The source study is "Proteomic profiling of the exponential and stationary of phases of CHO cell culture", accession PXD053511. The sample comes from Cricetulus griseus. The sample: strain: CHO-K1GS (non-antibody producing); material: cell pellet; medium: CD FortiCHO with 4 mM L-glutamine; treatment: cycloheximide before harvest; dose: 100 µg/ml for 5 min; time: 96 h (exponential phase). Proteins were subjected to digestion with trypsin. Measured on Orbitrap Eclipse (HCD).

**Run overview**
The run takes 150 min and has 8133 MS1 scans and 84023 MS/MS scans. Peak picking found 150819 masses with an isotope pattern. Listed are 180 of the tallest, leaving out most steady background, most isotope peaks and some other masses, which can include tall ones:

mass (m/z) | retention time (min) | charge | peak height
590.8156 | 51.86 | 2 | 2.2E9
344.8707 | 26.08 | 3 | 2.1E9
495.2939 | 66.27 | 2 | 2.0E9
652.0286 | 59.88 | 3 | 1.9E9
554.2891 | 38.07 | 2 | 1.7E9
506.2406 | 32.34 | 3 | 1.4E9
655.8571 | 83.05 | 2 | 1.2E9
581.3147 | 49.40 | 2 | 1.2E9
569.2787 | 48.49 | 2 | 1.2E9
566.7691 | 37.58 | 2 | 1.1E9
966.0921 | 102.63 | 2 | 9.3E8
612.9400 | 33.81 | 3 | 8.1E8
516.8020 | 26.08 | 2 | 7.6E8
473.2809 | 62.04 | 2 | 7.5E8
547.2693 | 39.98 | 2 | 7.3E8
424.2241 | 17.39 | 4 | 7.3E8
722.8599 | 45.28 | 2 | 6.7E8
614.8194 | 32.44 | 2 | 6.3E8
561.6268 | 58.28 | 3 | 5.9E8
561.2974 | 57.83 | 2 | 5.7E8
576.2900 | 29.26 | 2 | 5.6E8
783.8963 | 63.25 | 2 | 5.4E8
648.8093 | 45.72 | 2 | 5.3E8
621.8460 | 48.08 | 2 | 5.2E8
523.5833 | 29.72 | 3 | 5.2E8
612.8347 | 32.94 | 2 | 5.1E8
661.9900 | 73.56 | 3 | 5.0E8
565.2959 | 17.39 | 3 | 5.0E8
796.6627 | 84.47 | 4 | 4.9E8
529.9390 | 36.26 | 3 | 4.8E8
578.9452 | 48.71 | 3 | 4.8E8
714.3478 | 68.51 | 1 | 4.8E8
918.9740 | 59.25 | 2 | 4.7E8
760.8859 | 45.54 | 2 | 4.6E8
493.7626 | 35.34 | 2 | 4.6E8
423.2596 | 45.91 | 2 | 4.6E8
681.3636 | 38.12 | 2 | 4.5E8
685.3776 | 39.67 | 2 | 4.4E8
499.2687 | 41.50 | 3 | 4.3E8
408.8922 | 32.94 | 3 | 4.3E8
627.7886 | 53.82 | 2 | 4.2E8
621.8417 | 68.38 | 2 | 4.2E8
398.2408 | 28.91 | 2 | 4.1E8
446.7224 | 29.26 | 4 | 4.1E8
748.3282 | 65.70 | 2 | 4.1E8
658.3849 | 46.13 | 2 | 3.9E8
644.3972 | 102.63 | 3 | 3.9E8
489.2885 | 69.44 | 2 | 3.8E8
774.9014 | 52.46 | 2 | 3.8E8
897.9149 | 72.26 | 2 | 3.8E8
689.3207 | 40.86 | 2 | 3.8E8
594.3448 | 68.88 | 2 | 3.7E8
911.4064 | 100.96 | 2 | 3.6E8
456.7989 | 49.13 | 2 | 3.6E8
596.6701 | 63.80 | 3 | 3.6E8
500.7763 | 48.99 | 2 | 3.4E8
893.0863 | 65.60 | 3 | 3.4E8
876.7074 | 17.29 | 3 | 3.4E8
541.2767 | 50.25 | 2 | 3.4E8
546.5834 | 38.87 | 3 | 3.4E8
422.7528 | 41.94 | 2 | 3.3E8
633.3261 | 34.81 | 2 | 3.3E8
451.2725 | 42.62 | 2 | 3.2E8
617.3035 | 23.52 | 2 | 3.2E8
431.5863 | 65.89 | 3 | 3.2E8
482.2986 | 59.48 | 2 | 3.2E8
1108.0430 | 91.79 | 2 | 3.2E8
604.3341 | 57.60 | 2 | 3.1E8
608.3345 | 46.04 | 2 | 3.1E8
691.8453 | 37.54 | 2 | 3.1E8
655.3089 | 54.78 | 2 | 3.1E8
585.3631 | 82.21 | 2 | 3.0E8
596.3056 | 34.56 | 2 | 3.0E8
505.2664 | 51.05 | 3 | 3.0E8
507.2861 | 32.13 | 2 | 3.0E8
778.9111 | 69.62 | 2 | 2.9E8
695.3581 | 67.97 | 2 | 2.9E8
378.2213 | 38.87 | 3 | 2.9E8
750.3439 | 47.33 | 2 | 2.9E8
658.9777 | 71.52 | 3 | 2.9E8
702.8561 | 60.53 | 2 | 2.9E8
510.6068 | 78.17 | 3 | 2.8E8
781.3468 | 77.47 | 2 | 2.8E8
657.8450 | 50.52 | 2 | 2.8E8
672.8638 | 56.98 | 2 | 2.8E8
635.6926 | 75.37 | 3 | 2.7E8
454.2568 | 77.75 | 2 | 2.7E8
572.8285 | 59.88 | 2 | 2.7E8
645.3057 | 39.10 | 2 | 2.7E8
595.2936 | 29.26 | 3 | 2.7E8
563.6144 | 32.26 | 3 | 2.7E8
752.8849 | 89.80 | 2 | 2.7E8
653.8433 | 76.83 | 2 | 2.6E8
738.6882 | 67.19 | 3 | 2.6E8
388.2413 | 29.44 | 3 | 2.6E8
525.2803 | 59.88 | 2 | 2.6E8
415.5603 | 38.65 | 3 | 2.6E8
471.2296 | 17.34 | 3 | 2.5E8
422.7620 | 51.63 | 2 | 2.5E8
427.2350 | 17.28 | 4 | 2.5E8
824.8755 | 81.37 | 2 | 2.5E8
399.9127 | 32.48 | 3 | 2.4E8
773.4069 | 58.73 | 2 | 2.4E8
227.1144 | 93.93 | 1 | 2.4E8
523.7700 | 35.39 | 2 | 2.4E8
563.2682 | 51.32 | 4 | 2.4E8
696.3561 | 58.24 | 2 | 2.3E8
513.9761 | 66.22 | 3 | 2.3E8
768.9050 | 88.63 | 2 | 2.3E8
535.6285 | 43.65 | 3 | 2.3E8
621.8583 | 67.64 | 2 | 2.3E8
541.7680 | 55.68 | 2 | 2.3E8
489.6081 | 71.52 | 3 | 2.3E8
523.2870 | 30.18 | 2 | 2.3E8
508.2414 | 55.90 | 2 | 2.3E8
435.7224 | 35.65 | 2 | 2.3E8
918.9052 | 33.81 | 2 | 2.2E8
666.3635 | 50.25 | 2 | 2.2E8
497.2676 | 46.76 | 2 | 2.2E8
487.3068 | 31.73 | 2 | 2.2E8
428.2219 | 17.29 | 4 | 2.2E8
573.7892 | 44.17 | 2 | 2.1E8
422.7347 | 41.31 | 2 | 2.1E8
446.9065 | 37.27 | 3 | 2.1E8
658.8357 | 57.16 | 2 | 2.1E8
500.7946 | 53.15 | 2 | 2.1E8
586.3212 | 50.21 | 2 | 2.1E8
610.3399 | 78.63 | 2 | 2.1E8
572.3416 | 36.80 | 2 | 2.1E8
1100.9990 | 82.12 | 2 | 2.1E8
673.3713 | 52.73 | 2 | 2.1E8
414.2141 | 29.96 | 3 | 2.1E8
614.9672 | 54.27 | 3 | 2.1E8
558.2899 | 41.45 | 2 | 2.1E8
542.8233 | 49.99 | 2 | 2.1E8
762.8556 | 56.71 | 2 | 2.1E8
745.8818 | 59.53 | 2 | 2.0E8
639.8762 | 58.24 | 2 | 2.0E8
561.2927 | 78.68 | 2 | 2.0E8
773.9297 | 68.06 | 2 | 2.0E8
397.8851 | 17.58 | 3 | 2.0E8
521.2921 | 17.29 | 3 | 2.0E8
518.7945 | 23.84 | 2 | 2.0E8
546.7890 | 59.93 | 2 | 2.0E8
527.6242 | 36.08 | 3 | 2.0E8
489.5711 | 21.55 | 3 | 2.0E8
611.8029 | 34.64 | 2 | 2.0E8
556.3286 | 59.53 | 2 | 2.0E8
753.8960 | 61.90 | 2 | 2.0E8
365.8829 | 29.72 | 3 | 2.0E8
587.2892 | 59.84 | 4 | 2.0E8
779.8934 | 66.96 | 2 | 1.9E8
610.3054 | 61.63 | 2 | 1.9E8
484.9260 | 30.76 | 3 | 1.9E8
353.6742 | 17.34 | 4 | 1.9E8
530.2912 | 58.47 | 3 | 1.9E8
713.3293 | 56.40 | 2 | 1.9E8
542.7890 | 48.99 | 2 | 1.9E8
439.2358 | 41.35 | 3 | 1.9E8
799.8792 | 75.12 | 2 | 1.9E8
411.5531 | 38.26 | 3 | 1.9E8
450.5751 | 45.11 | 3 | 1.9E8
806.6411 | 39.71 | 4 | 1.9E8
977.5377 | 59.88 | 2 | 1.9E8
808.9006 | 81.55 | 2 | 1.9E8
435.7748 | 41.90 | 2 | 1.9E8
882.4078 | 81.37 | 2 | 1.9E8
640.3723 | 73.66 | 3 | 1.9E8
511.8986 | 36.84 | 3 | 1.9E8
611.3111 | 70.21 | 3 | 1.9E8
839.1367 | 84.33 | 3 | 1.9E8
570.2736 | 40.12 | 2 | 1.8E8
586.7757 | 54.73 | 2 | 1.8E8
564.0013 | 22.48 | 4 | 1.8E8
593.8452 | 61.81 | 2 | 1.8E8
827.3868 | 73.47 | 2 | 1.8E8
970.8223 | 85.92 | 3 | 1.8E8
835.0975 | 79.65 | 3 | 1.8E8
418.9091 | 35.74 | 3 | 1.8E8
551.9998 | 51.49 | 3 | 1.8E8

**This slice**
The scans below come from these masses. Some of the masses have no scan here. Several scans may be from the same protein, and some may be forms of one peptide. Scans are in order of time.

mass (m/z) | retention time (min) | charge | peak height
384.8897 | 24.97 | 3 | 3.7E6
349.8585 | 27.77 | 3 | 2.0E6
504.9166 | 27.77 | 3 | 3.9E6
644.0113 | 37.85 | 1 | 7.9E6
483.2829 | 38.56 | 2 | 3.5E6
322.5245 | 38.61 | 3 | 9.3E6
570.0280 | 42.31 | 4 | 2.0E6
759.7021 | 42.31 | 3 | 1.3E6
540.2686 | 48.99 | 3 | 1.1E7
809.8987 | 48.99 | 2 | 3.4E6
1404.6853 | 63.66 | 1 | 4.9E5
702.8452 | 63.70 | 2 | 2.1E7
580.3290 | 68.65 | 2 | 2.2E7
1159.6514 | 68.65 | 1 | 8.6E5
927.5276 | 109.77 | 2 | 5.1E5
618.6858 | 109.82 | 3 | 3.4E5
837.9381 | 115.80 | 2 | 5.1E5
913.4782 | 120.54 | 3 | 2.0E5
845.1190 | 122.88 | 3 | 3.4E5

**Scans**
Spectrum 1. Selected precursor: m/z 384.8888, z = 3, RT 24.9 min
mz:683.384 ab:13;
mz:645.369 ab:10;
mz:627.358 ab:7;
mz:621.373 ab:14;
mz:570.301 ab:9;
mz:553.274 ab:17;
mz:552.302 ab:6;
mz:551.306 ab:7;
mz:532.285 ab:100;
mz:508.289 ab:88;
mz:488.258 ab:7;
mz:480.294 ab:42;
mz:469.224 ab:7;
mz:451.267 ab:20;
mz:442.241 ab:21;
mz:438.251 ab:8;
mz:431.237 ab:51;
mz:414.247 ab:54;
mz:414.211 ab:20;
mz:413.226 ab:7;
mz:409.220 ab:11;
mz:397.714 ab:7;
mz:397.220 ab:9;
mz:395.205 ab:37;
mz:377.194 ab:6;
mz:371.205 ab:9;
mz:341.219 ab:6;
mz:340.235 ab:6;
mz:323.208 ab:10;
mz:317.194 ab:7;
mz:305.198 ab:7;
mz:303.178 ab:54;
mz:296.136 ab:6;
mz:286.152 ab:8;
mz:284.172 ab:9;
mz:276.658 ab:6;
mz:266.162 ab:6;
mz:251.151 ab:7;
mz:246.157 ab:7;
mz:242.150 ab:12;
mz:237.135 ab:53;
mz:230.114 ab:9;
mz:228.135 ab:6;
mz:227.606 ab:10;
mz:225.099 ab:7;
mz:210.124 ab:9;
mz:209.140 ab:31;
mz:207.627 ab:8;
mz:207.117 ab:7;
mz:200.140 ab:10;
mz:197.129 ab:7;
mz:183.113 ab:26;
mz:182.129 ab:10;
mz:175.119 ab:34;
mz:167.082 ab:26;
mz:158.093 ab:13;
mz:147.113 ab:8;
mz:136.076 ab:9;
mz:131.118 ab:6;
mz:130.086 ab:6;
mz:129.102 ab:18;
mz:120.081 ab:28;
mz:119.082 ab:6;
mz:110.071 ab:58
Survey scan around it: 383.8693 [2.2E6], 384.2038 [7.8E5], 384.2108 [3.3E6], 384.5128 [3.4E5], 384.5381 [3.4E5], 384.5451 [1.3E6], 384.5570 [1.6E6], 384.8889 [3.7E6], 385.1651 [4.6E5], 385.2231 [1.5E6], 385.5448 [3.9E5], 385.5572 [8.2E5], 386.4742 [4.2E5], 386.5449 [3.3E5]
Hits: {"HVTGIITQGAR": "99%"}
From: Lactadherin isoform X5 (Mfge8, A0A9J7JJT4)
Matched peaks:
175.119 → y1
246.157 → y2
303.178 → y3
431.237 → y4
532.285 → y5
645.369 → y6
237.135 → b2
395.205 → b4
508.289 → b5
621.373 → b6
158.093 → y1-NH3
286.152 → y3-NH3
413.226 → y4-H2O
414.211 → y4-NH3
627.358 → y6-H2O
377.194 → b4-H2O
209.140 → a2
480.294 → a5
230.114 → int TQ
110.071 → immonium H
Apparently also in the isolation window: QVLQLQASHK, charge 3, m/z 384.56; its peaks: y1 147.113, b2 228.135, y2 284.172, b3 341.219, y3 371.205, y4 442.241, y5 570.301, y6 683.384

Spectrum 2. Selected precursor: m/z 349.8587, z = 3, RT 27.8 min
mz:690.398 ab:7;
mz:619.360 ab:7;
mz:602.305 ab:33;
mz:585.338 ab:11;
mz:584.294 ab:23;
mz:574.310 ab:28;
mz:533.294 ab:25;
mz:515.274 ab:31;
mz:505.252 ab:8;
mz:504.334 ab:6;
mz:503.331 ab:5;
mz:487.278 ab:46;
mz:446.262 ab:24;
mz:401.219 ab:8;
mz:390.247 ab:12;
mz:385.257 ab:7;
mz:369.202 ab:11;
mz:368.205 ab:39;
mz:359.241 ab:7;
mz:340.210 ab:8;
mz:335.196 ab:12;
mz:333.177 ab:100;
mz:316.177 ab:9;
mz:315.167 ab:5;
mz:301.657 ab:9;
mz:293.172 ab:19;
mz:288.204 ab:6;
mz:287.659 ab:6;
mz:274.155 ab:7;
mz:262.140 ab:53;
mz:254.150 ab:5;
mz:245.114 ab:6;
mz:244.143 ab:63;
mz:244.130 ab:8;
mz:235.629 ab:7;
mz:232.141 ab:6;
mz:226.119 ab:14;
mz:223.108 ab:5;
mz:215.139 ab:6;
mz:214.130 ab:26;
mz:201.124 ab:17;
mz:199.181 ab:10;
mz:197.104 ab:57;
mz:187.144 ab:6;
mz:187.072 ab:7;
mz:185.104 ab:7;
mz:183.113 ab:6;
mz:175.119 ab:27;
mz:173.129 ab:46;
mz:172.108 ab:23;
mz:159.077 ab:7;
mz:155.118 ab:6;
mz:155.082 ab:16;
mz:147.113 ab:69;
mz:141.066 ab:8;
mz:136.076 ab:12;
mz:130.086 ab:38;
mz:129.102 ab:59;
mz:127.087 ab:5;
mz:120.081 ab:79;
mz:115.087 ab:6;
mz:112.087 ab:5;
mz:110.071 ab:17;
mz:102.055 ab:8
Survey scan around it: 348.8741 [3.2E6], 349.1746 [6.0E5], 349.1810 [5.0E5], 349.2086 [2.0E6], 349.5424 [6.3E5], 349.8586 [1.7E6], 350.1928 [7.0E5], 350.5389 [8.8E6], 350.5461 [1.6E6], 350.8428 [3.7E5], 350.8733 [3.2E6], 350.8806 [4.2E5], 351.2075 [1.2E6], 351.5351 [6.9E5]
Hits: {"VQMRSDLAK": "25%", "VQMRSLDAK": "5%"}
The order of two neighbouring residues is in doubt.
From: Serine/threonine-protein kinase ATR (Atr, N0DNU5), if the peptide is right
Matched peaks under the best match:
147.113 → y1
446.262 → y4
533.294 → y5
515.274 → b4
602.305 → b5
301.657 → b5++
129.102 → y1-H2O
130.086 → y1-NH3
201.124 → y2-NH3
584.294 → b5-H2O
487.278 → a4
574.310 → a5
112.087 → immonium R-NH3

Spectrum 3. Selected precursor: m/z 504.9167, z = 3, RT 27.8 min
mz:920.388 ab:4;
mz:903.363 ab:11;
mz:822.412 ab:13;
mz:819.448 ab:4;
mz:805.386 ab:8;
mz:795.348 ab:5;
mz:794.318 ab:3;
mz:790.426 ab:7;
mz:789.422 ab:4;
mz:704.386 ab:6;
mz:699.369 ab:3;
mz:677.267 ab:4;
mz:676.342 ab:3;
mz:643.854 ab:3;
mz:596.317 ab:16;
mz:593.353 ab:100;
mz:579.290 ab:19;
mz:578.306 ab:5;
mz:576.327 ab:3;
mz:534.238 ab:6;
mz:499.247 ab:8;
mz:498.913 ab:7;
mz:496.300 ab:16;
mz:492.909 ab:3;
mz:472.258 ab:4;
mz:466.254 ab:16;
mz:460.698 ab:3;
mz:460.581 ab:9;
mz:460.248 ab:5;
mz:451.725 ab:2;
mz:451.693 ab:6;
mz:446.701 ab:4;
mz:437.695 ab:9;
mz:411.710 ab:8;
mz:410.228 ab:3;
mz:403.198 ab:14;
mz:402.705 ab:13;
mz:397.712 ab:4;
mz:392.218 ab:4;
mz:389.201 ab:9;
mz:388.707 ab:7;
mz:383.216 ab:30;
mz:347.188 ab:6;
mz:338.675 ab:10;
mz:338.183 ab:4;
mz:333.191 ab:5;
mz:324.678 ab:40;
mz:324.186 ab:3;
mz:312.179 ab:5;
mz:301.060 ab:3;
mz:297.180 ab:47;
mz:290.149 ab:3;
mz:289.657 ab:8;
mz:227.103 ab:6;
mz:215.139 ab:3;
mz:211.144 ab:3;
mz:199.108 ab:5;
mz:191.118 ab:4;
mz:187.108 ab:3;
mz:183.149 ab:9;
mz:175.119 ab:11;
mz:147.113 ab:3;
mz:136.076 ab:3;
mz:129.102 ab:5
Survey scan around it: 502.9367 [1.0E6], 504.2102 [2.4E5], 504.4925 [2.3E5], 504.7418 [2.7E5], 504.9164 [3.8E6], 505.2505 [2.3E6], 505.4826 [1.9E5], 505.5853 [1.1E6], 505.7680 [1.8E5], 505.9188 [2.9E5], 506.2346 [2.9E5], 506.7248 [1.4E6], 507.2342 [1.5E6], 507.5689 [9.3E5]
Hits: {"QERLS[+79.9663]PEPIAHR": "90%"}
From: Smad nuclear interacting protein 1 (Snip1, A0A3L7I7X6)
Matched peaks:
175.119 → y1
312.179 → y2
383.216 → y3
496.300 → y4
593.353 → y5
297.180 → y5++
819.448 → y7
410.228 → y7++
920.388 → b7
460.698 → b7++
576.327 → y5-NH3
704.386 → y6-H2O
643.854 → y11-H3PO4++
596.317 → b5-H3PO4
677.267 → b5-NH3
347.188 → b6-H3PO4++
822.412 → b7-H3PO4
903.363 → b7-NH3
411.710 → b7-H3PO4++
451.693 → b7-H2O++
472.258 → precursor-H3PO4+++
498.913 → precursor-H2O+++
499.247 → precursor-NH3+++
183.149 → int PI-CO
199.108 → int PE-CO
211.144 → int PI
227.103 → int PE

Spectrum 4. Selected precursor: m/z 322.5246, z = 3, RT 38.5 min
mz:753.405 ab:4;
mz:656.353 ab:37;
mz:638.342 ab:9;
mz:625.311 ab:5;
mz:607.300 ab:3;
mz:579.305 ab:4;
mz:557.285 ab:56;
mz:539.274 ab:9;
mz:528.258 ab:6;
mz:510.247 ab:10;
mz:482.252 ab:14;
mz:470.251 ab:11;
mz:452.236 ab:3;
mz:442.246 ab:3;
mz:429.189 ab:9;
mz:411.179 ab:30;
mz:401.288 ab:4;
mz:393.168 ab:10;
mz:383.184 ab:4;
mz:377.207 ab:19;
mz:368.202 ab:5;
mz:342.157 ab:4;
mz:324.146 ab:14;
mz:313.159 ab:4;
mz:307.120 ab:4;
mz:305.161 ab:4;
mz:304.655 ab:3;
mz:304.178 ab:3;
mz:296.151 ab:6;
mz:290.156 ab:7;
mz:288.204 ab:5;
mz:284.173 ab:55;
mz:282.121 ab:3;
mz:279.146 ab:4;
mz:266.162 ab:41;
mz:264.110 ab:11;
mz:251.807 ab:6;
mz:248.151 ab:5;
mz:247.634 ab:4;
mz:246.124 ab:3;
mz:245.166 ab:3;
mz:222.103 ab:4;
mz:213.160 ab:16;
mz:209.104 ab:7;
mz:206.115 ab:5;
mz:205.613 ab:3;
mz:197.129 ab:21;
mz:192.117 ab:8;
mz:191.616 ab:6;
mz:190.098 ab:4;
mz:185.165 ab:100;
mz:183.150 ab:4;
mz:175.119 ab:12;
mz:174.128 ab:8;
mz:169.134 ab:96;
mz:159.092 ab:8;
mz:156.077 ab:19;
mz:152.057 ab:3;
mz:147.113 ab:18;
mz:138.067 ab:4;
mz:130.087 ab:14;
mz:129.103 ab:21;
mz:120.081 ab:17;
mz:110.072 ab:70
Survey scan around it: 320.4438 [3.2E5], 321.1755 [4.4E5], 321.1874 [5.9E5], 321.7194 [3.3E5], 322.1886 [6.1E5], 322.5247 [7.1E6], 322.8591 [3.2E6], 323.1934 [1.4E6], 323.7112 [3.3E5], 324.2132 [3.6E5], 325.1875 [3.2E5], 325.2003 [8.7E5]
Hits: {"VLPVSWHK": "99%"}
From: Lactadherin isoform X5 (Mfge8, A0A9J7JJT4)
Matched peaks:
147.113 → y1
284.173 → y2
470.251 → y3
557.285 → y4
279.146 → y4++
656.353 → y5
753.405 → y6
377.207 → y6++
251.807 → y6+++
213.160 → b2
129.103 → y1-H2O
130.087 → y1-NH3
266.162 → y2-H2O
539.274 → y4-H2O
638.342 → y5-H2O
368.202 → y6-H2O++
185.165 → a2
169.134 → int PV-CO
197.129 → int PV
296.151 → int WH-CO
324.146 → int WH
393.168 → int SWH-H2O
411.179 → int SWH
510.247 → int VSWH
607.300 → int PVSWH
110.072 → immonium H
159.092 → immonium W

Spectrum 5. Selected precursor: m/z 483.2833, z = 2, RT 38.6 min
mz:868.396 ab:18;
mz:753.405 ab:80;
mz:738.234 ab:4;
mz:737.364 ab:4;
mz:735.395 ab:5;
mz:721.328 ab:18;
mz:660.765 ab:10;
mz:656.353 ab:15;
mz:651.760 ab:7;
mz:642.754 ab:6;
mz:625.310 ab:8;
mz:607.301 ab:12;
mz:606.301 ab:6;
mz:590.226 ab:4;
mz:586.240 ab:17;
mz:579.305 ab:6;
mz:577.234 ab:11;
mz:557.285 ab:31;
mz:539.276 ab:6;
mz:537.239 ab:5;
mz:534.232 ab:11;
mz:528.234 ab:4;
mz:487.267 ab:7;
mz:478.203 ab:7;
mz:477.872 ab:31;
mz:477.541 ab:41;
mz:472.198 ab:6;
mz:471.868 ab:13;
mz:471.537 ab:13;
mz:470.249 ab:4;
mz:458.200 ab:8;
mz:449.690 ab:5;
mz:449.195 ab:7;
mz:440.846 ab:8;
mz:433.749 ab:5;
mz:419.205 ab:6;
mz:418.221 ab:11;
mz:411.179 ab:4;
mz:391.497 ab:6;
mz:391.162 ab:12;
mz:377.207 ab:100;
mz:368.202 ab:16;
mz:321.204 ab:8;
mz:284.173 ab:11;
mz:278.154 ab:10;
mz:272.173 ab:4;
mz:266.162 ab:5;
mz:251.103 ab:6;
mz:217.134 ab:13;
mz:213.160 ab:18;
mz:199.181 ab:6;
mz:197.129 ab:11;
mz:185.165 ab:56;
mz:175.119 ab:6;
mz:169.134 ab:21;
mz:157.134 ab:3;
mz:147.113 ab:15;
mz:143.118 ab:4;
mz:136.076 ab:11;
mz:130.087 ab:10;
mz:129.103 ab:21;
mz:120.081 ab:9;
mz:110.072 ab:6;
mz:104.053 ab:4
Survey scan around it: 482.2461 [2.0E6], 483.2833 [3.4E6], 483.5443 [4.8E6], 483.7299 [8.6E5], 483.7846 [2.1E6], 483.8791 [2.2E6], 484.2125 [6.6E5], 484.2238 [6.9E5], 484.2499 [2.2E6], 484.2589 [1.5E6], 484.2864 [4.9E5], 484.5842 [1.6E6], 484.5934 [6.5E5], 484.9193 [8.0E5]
Same neutral mass as scan 4, at another charge and at about the same time. Recurring here: that scan's b2, y1, y2, y3, y4, y5, y6 and y6++.
Hits: {"VLPVSWHK": "99%"}
From: Lactadherin isoform X5 (Mfge8, A0A9J7JJT4)
Matched peaks:
147.113 → y1
284.173 → y2
470.249 → y3
557.285 → y4
656.353 → y5
753.405 → y6
377.207 → y6++
433.749 → y7++
213.160 → b2
129.103 → y1-H2O
130.087 → y1-NH3
266.162 → y2-H2O
539.276 → y4-H2O
735.395 → y6-H2O
368.202 → y6-H2O++
185.165 → a2
169.134 → int PV-CO
197.129 → int PV
411.179 → int SWH
607.301 → int PVSWH
110.072 → immonium H

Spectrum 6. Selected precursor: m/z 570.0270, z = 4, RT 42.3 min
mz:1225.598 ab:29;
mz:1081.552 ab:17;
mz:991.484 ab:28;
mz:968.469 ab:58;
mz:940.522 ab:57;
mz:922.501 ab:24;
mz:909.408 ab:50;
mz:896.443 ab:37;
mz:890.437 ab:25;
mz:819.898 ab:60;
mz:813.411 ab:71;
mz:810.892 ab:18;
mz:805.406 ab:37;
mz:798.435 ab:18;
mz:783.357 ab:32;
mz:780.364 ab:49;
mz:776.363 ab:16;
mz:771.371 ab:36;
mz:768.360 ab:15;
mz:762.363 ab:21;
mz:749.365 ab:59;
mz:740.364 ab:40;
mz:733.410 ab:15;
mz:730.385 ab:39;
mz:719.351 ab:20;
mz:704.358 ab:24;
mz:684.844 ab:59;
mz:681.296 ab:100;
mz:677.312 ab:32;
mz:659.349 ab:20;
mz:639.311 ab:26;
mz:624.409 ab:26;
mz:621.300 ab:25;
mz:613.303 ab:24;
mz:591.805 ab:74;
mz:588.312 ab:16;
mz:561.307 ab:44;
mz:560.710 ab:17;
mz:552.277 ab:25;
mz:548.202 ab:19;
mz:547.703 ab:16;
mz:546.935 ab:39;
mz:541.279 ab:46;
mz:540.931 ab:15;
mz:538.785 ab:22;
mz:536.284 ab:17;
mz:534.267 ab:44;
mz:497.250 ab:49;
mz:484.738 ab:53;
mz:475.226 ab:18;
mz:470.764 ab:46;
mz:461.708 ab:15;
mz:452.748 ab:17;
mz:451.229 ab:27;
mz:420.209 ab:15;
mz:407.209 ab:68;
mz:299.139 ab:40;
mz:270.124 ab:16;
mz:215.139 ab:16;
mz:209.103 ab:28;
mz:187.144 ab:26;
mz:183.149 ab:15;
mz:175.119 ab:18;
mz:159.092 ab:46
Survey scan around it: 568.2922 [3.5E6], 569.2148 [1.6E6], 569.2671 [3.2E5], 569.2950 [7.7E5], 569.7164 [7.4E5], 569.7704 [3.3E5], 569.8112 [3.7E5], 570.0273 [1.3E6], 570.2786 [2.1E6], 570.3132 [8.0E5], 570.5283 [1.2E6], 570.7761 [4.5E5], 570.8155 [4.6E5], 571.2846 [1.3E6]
Hits: {"VAHSNDGVEWTIYKEQGTDK": "90%"}
From: Lactadherin isoform X5 (Mfge8, A0A9J7JJT4)
Matched peaks:
420.209 → y4
677.312 → y6
805.406 → y7
968.469 → y8
484.738 → y8++
1081.552 → y9
541.279 → y9++
591.805 → y10++
684.844 → y11++
749.365 → y12++
681.296 → b7
780.364 → b8
909.408 → b9
534.267 → b14+++
740.364 → y12-H2O++
159.092 → immonium W
Apparently also in the isolation window: QAPIAALGQDR, charge 2, m/z 570.31; its peaks: y1 175.119, y4 475.226, y5 588.312, y6 659.349, y7 730.385, y9 940.522

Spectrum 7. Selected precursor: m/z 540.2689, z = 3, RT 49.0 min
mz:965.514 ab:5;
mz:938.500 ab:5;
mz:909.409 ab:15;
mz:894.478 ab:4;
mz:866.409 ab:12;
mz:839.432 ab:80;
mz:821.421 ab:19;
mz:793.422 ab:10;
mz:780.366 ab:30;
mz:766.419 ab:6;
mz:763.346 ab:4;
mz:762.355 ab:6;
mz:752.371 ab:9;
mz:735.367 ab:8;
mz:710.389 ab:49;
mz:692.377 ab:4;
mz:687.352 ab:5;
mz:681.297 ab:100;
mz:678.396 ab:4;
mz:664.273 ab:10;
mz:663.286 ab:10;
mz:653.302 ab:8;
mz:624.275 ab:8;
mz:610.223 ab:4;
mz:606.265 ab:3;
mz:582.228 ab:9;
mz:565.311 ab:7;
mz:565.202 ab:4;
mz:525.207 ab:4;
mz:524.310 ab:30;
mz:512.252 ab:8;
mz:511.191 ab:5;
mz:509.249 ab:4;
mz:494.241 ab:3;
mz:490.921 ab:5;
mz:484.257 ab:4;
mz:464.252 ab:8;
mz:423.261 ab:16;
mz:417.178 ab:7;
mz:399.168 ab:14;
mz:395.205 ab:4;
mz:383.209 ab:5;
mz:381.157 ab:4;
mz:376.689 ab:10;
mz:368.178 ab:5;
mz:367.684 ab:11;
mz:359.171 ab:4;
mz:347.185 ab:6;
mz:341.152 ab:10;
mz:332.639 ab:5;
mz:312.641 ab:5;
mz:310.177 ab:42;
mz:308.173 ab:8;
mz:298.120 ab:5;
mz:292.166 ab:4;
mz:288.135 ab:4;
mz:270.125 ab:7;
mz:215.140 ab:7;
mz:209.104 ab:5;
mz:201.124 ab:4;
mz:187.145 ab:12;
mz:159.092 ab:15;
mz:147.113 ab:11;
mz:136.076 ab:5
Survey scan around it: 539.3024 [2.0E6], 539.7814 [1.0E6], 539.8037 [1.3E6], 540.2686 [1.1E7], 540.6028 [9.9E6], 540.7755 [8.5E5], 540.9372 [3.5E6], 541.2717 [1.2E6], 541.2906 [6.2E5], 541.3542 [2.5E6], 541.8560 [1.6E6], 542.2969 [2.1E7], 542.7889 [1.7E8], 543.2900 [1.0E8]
Compared with scan 6, this peptide measures about 658.29 Da lighter. Recurring here: scan 6's b7, b8 and b9. Moved by the same mass: scan 6's y7 to 147.113 (y1 here), y8 to 310.177 (y2 here), y9 to 423.261 (y3 here).
Hits: {"VAHSNDGVEWTIYK": "99%"}
From: Lactadherin isoform X5 (Mfge8, A0A9J7JJT4)
Matched peaks:
147.113 → y1
310.177 → y2
423.261 → y3
524.310 → y4
710.389 → y5
839.432 → y6
938.500 → y7
308.173 → b3
395.205 → b4
509.249 → b5
624.275 → b6
312.641 → b6++
681.297 → b7
341.152 → b7++
780.366 → b8
909.409 → b9
292.166 → y2-H2O
692.377 → y5-H2O
347.185 → y5-NH3++
821.421 → y6-H2O
606.265 → b6-H2O
663.286 → b7-H2O
664.273 → b7-NH3
332.639 → b7-NH3++
762.355 → b8-H2O
763.346 → b8-NH3
653.302 → a7
752.371 → a8
187.145 → int TI-CO
209.104 → int AH
215.140 → int TI
270.125 → int WT-H2O
288.135 → int WT
399.168 → int EWT-H2O
417.178 → int EWT
136.076 → immonium Y
159.092 → immonium W

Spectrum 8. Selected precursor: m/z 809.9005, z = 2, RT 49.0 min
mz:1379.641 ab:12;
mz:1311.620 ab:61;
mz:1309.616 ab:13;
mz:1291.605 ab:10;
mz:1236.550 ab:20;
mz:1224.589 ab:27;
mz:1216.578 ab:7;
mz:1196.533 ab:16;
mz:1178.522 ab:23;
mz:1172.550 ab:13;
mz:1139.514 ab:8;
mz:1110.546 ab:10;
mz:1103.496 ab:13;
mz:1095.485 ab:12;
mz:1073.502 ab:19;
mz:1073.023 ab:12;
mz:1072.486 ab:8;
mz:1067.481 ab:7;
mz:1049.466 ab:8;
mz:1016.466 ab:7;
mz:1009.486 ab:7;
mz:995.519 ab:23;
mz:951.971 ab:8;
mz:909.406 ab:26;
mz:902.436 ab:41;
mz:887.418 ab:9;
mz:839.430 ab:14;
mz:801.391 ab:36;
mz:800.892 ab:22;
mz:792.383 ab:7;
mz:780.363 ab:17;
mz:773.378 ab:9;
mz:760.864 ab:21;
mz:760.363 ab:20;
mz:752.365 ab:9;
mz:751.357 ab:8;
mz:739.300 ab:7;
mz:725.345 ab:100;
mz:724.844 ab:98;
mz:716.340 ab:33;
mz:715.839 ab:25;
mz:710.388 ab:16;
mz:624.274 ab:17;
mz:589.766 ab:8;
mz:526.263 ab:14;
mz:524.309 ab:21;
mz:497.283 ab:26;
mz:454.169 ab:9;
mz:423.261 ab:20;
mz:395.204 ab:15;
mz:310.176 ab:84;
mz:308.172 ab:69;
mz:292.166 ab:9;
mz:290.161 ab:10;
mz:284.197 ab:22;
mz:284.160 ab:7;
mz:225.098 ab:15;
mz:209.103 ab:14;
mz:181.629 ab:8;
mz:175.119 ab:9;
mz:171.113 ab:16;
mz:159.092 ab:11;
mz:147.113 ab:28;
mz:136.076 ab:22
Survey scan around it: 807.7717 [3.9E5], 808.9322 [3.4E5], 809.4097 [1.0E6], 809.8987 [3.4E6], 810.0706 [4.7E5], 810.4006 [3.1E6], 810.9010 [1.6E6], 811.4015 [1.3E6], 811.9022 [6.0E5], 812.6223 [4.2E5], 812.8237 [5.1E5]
The same neutral mass as scan 7, in a different charge state and at about the same time. The peaks in common include scan 7's b8, b9, y1, y2, y3, y4, y5 and y6.
Hits: {"VAHSNDGVEWTIYK": "99%"}
From: Lactadherin isoform X5 (Mfge8, A0A9J7JJT4)
Matched peaks:
147.113 → y1
310.176 → y2
423.261 → y3
524.309 → y4
710.388 → y5
839.430 → y6
995.519 → y8
1110.546 → y9
1224.589 → y10
1311.620 → y11
724.844 → y12++
760.363 → y13++
171.113 → b2
308.172 → b3
395.204 → b4
624.274 → b6
780.363 → b8
909.406 → b9
1095.485 → b10
1196.533 → b11
1309.616 → b12
292.166 → y2-H2O
715.839 → y12-H2O++
751.357 → y13-H2O++
290.161 → b3-H2O
1178.522 → b11-H2O
589.766 → b11-H2O++
1291.605 → b12-H2O
752.365 → a8
800.892 → precursor-H2O++
801.391 → precursor-NH3++
209.103 → int AH
225.098 → int HS
454.169 → int HSND
136.076 → immonium Y
159.092 → immonium W
716.340 → y12-H2O++ 13C
725.345 → y12++ 13C
760.864 → y13++ 13C

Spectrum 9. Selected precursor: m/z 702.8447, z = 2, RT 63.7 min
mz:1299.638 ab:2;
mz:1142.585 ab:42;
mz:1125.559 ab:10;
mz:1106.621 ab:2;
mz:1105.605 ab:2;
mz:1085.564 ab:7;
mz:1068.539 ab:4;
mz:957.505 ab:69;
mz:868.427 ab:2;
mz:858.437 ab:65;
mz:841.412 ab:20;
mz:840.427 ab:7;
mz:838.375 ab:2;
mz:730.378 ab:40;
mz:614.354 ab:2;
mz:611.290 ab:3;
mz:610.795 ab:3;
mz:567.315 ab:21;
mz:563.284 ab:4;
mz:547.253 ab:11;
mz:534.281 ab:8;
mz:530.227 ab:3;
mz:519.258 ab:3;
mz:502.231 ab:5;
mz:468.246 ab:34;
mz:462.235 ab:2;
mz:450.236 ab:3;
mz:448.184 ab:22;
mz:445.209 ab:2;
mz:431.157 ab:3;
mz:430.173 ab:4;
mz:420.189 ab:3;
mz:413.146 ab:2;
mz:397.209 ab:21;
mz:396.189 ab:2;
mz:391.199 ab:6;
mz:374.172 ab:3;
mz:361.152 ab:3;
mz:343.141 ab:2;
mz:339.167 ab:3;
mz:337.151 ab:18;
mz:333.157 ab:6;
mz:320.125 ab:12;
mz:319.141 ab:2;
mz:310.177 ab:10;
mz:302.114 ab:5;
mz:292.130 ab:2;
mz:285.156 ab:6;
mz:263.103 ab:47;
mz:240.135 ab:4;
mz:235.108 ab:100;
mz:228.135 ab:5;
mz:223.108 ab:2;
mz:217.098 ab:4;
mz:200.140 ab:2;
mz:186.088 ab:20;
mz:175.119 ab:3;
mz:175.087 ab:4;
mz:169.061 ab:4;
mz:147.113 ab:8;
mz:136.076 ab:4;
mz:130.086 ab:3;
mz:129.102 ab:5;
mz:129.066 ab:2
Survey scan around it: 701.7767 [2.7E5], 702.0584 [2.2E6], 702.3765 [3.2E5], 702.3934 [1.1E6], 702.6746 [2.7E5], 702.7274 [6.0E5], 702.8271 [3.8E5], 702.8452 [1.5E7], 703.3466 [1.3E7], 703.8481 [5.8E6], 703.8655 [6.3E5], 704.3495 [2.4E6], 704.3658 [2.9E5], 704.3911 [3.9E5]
Hits: {"DFGQVQYVASYK": "99%"}
From: Lactadherin isoform X5 (Mfge8, A0A9J7JJT4)
Matched peaks:
147.113 → y1
310.177 → y2
397.209 → y3
468.246 → y4
567.315 → y5
730.378 → y6
858.437 → y7
957.505 → y8
1085.564 → y9
1142.585 → y10
263.103 → b2
320.125 → b3
448.184 → b4
547.253 → b5
838.375 → b7
129.102 → y1-H2O
130.086 → y1-NH3
450.236 → y4-H2O
840.427 → y7-H2O
841.412 → y7-NH3
1068.539 → y9-NH3
534.281 → y9-H2O++
1125.559 → y10-NH3
563.284 → y10-NH3++
302.114 → b3-H2O
430.173 → b4-H2O
431.157 → b4-NH3
530.227 → b5-NH3
235.108 → a2
292.130 → a3
420.189 → a4
519.258 → a5
186.088 → int GQ
200.140 → int QV-CO
228.135 → int QV
285.156 → int GQV
333.157 → int FGQ
391.199 → int VQY
462.235 → int QYVA
136.076 → immonium Y

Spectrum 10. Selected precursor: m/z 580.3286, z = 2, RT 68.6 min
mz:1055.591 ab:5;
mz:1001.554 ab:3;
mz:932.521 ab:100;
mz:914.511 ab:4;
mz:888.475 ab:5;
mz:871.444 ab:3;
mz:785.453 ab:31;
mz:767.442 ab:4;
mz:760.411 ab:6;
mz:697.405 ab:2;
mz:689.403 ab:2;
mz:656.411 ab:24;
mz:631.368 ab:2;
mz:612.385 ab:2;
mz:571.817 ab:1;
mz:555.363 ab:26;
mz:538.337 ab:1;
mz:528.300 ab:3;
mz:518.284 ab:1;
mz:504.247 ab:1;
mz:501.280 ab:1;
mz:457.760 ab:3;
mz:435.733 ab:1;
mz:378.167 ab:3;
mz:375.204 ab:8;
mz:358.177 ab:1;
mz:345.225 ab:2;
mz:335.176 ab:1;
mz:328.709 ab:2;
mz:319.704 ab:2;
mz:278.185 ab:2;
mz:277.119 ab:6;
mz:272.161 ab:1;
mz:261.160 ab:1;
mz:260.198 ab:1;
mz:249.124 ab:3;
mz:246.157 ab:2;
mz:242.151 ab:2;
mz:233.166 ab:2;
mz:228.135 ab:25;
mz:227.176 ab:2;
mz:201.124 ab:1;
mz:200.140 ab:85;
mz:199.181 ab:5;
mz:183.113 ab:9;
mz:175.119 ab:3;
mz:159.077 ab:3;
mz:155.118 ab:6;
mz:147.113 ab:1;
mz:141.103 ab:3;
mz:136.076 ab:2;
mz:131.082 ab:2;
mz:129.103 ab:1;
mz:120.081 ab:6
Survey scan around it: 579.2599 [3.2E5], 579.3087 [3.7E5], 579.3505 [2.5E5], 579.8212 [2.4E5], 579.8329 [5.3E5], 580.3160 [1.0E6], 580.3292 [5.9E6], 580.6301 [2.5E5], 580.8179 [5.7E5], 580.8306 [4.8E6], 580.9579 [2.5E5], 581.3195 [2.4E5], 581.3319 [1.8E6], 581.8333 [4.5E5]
Hits: {"NIFETPIVAR": "99%"}
From: Lactadherin isoform X5 (Mfge8, A0A9J7JJT4)
Matched peaks:
175.119 → y1
246.157 → y2
345.225 → y3
555.363 → y5
278.185 → y5++
656.411 → y6
328.709 → y6++
785.453 → y7
932.521 → y8
228.135 → b2
375.204 → b3
504.247 → b4
538.337 → y5-NH3
319.704 → y6-H2O++
767.442 → y7-H2O
457.760 → y8-H2O++
358.177 → b3-NH3
200.140 → a2
571.817 → precursor-NH3++
233.166 → int IF-CO
249.124 → int FE-CO
261.160 → int IF
277.119 → int FE
378.167 → int FET
120.081 → immonium F
Apparently also in the isolation window: SALQELEELK, charge 2, m/z 580.32; its peaks: y1 147.113, b2 159.077, y2 260.198, b3 272.161, y4 518.284, y5 631.368, y6 760.411, y7 888.475, y8 1001.554

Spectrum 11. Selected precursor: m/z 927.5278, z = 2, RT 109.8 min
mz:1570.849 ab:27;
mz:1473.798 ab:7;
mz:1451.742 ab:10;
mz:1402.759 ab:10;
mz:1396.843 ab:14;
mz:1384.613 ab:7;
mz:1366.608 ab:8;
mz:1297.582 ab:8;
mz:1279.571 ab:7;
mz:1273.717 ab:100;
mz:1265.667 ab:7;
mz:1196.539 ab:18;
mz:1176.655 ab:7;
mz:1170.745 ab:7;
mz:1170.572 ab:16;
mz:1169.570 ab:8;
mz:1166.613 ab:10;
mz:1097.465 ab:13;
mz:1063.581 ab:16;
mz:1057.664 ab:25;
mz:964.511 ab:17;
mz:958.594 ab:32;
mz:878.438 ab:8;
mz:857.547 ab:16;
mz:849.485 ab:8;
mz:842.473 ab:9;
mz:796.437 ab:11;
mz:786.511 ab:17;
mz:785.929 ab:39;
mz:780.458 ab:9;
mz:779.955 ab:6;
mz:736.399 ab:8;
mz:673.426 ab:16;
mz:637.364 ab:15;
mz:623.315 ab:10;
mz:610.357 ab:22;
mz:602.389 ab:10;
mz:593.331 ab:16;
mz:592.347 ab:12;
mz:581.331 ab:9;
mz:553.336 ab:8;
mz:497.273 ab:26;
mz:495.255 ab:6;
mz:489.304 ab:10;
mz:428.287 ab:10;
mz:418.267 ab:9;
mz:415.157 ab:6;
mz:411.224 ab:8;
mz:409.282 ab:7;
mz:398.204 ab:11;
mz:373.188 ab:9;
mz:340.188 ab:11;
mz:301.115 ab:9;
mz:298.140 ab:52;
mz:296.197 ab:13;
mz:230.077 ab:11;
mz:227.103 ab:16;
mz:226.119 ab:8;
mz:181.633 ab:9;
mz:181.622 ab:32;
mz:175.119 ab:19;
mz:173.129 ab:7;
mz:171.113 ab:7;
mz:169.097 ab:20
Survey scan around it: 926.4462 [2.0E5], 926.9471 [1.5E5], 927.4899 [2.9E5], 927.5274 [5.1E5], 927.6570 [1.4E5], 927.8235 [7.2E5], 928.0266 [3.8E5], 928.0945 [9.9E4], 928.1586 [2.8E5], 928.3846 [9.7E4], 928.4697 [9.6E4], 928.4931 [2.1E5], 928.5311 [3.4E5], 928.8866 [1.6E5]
Hits: {"GLLPAEPIVDILQYGQK": "99%"}
From: Transforming, acidic coiled-coil containing protein 3 (A0A8C2MX38)
Matched peaks:
495.255 → y4
623.315 → y5
736.399 → y6
849.485 → y7
964.511 → y8
1063.581 → y9
1176.655 → y10
1273.717 → y11
637.364 → y11++
1402.759 → y12
1473.798 → y13
1570.849 → y14
785.929 → y14++
842.473 → y15++
171.113 → b2
581.331 → b6
553.336 → a6
298.140 → int PAE
340.188 → int EPI
411.224 → int LPAE
Apparently also in the isolation window: NDANPETHAFVTSPEIVTALAIAGTLK, charge 3, m/z 927.49; its peaks: b2 230.077, b3 301.115, b4 415.157, y4 418.267, y5 489.304, y6 602.389, y7 673.426, y8 786.511, y9 857.547, y10 958.594, y11 1057.664, b10 1097.465, y12 1170.745, b11 1196.539, b12 1297.582, b13 1384.613, y14 1396.843

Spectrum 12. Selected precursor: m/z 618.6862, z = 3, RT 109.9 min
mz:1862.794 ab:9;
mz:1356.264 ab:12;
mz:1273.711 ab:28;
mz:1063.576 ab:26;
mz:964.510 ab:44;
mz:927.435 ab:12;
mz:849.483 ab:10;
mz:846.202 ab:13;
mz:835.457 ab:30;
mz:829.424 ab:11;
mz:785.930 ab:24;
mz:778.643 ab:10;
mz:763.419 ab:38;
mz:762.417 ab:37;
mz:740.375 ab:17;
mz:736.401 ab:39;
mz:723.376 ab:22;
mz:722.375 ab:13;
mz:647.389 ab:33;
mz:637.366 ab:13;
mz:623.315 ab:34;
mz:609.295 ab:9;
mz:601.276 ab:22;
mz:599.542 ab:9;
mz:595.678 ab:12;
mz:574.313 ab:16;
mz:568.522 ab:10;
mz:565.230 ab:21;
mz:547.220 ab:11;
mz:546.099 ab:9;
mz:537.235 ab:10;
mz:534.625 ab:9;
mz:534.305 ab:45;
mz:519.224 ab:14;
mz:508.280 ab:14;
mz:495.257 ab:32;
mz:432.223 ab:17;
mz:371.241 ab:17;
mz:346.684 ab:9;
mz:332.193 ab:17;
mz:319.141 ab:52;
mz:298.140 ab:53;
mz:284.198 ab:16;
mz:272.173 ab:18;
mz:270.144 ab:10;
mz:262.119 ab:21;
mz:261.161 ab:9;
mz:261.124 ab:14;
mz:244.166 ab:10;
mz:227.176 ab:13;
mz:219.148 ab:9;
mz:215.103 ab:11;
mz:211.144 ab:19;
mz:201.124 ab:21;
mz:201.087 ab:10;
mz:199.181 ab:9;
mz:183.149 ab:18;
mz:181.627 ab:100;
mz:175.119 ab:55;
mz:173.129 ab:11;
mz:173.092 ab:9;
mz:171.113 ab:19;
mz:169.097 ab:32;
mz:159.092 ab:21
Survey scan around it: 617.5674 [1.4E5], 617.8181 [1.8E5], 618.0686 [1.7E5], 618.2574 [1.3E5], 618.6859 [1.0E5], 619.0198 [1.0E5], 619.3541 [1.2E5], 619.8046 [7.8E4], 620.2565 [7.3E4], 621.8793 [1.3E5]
The same neutral mass as scan 11, in a different charge state and at about the same time. Recurring here: that scan's y5, y6, y7, y8, y9, y11, y11++ and y14++.
Hits: {"GLLPAEPIVDILQYGQK": "99%"}
From: Transforming, acidic coiled-coil containing protein 3 (A0A8C2MX38)
Matched peaks:
332.193 → y3
495.257 → y4
623.315 → y5
736.401 → y6
849.483 → y7
964.510 → y8
1063.576 → y9
1273.711 → y11
637.366 → y11++
785.930 → y14++
171.113 → b2
284.198 → b3
298.140 → int PAE
508.280 → int PAEPI

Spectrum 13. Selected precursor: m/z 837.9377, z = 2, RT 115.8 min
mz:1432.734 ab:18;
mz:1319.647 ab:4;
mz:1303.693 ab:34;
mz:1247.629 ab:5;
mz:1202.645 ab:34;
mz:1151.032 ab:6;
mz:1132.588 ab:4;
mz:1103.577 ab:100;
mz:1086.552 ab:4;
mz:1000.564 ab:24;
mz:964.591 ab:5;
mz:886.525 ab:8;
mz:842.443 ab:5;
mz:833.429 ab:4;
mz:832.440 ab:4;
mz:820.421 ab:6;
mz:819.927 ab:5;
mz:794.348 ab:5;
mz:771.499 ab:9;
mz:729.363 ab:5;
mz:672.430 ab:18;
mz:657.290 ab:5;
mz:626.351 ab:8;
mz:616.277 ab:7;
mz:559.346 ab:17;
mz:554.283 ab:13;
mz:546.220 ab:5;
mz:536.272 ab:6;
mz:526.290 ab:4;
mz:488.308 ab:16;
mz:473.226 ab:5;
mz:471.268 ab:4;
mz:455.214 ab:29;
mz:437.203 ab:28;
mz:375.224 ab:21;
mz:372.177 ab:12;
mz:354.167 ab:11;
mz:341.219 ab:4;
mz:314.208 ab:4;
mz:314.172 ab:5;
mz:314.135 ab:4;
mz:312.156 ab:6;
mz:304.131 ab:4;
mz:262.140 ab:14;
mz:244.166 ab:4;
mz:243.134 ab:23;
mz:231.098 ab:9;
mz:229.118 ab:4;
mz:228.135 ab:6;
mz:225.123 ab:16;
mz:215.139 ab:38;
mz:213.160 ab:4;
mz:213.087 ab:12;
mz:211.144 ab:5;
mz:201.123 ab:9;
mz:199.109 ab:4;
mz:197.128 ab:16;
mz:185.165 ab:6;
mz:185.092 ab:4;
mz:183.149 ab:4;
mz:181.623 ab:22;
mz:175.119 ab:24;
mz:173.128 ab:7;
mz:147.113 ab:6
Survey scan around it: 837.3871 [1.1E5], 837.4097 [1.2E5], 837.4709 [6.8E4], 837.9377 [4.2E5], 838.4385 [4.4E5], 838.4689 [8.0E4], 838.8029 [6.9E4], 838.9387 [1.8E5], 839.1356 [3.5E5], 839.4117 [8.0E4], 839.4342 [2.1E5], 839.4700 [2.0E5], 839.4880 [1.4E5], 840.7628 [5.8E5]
Hits: none found

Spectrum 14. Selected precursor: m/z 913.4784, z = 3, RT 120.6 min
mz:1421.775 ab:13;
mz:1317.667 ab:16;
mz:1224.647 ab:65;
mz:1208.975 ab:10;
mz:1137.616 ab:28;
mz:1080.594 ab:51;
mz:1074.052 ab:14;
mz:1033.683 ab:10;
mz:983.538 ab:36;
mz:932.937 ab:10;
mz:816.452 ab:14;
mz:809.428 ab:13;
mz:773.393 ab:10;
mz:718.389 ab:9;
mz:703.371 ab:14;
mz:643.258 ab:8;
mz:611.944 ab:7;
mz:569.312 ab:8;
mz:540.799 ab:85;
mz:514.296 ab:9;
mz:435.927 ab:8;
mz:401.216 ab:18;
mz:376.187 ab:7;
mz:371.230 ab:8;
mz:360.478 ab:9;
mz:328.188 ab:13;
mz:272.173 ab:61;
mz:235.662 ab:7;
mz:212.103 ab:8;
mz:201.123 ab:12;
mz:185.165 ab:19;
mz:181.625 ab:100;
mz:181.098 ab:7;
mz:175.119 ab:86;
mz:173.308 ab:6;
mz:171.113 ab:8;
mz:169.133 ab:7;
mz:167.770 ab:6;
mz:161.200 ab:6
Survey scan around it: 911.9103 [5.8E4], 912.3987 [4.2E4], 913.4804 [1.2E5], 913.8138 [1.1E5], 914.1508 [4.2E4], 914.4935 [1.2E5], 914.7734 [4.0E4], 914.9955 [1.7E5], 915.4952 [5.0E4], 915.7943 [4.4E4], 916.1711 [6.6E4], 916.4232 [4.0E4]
Hits: {"LVDLDFLGTLDDPVSGPPLC[+57.0215]VLEPR selected as M+1": "99%"}
From: Transforming, acidic coiled-coil containing protein 3 (A0A8C2MX38)
Matched peaks:
175.119 → y1
272.173 → y2
401.216 → y3
514.296 → y4
773.393 → y6
983.538 → y8
1080.594 → y9
540.799 → y9++
1137.616 → y10
569.312 → y10++
1224.647 → y11
328.188 → b3
703.371 → b6
816.452 → b7
1317.667 → b12
185.165 → a2
171.113 → int LG
376.187 → int LDF

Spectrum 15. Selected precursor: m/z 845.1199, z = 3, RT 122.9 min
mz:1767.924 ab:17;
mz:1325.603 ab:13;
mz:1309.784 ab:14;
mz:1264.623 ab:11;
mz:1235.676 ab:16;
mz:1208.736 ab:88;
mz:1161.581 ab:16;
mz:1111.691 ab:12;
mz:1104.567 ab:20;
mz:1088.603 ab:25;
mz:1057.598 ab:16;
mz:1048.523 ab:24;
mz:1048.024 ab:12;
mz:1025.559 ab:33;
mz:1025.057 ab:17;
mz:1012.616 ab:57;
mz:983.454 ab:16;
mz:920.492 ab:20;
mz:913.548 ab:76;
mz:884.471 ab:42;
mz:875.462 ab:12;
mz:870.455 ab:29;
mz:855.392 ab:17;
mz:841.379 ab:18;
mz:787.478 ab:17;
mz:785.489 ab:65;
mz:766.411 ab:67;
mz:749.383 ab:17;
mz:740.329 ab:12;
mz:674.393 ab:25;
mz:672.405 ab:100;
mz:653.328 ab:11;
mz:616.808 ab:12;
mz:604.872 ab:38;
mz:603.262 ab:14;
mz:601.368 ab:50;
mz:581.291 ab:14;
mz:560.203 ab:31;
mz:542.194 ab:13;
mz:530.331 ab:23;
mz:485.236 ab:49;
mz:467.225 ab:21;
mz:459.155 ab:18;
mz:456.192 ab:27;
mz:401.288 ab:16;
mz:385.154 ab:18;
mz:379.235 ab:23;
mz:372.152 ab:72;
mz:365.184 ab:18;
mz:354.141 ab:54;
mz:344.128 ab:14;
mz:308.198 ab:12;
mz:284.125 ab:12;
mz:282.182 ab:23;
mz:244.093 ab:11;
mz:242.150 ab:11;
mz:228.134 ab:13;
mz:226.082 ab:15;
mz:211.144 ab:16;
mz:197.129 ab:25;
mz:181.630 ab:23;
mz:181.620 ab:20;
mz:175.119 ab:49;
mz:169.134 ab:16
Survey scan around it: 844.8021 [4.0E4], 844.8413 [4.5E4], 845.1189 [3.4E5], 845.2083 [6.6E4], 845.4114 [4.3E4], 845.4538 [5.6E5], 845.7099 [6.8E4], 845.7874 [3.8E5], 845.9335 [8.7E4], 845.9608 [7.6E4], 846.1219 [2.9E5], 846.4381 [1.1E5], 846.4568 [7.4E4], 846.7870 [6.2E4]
Hits: {"ENQLPLAPMDDTPVVQIAAEILR": "99%"}
From: Transforming, acidic coiled-coil containing protein 3 (A0A8C2MX38)
Matched peaks:
175.119 → y1
401.288 → y3
530.331 → y4
601.368 → y5
672.405 → y6
785.489 → y7
913.548 → y8
1012.616 → y9
1111.691 → y10
1208.736 → y11
604.872 → y11++
1309.784 → y12
1767.924 → y16
884.471 → y16++
1025.057 → y19++
244.093 → b2
372.152 → b3
485.236 → b4
766.411 → b7
1325.603 → b12
875.462 → y16-H2O++
226.082 → b2-H2O
354.141 → b3-H2O
467.225 → b4-H2O
749.383 → b7-NH3
169.134 → int PV-CO
197.129 → int PV
211.144 → int LP
228.134 → int VQ
242.150 → int QL
282.182 → int PLA
344.128 → int PMD
379.235 → int PLAP
459.155 → int PMDD
560.203 → int PMDDT
1025.559 → y19++ 13C

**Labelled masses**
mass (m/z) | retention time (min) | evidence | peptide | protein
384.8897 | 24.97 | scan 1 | HVTGIITQGAR | Mfge8
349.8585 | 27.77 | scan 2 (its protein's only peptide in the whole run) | VQMRSDLAK (only a guess) | Atr, if the peptide is right (rests on one peptide)
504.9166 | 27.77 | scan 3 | QERLS[+79.9663]PEPIAHR | Snip1
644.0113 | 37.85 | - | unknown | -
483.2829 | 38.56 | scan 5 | VLPVSWHK | Mfge8
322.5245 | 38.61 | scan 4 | VLPVSWHK | Mfge8
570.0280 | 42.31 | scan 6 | VAHSNDGVEWTIYKEQGTDK | Mfge8
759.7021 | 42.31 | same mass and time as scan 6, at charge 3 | VAHSNDGVEWTIYKEQGTDK | Mfge8
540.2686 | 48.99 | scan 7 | VAHSNDGVEWTIYK | Mfge8
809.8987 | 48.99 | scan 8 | VAHSNDGVEWTIYK | Mfge8
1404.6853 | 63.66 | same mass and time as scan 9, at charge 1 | DFGQVQYVASYK | Mfge8
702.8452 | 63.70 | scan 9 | DFGQVQYVASYK | Mfge8
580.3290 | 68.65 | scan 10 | NIFETPIVAR | Mfge8
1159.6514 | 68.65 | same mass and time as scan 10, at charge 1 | NIFETPIVAR | Mfge8
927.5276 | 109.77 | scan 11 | GLLPAEPIVDILQYGQK | Transforming, acidic coiled-coil containing protein 3 (A0A8C2MX38)
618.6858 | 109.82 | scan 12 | GLLPAEPIVDILQYGQK | Transforming, acidic coiled-coil containing protein 3 (A0A8C2MX38)
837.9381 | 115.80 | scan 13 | unknown | -
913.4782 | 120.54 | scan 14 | LVDLDFLGTLDDPVSGPPLC[+57.0215]VLEPR selected as M+1 | Transforming, acidic coiled-coil containing protein 3 (A0A8C2MX38)
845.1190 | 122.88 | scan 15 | ENQLPLAPMDDTPVVQIAAEILR | Transforming, acidic coiled-coil containing protein 3 (A0A8C2MX38)

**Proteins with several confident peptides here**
- Scans 1, 4, 5, 6, 7, 8, 9 and 10: 6 peptides of Lactadherin isoform X5 (Mfge8, A0A9J7JJT4). These scans cover residues 403-445, 459-468 and 472-479 of its 490 residues.
- Scans 11, 12, 14 and 15: 3 peptides of Transforming, acidic coiled-coil containing protein 3 (A0A8C2MX38). These scans cover residues 101-123 and 412-453 of its 649 residues.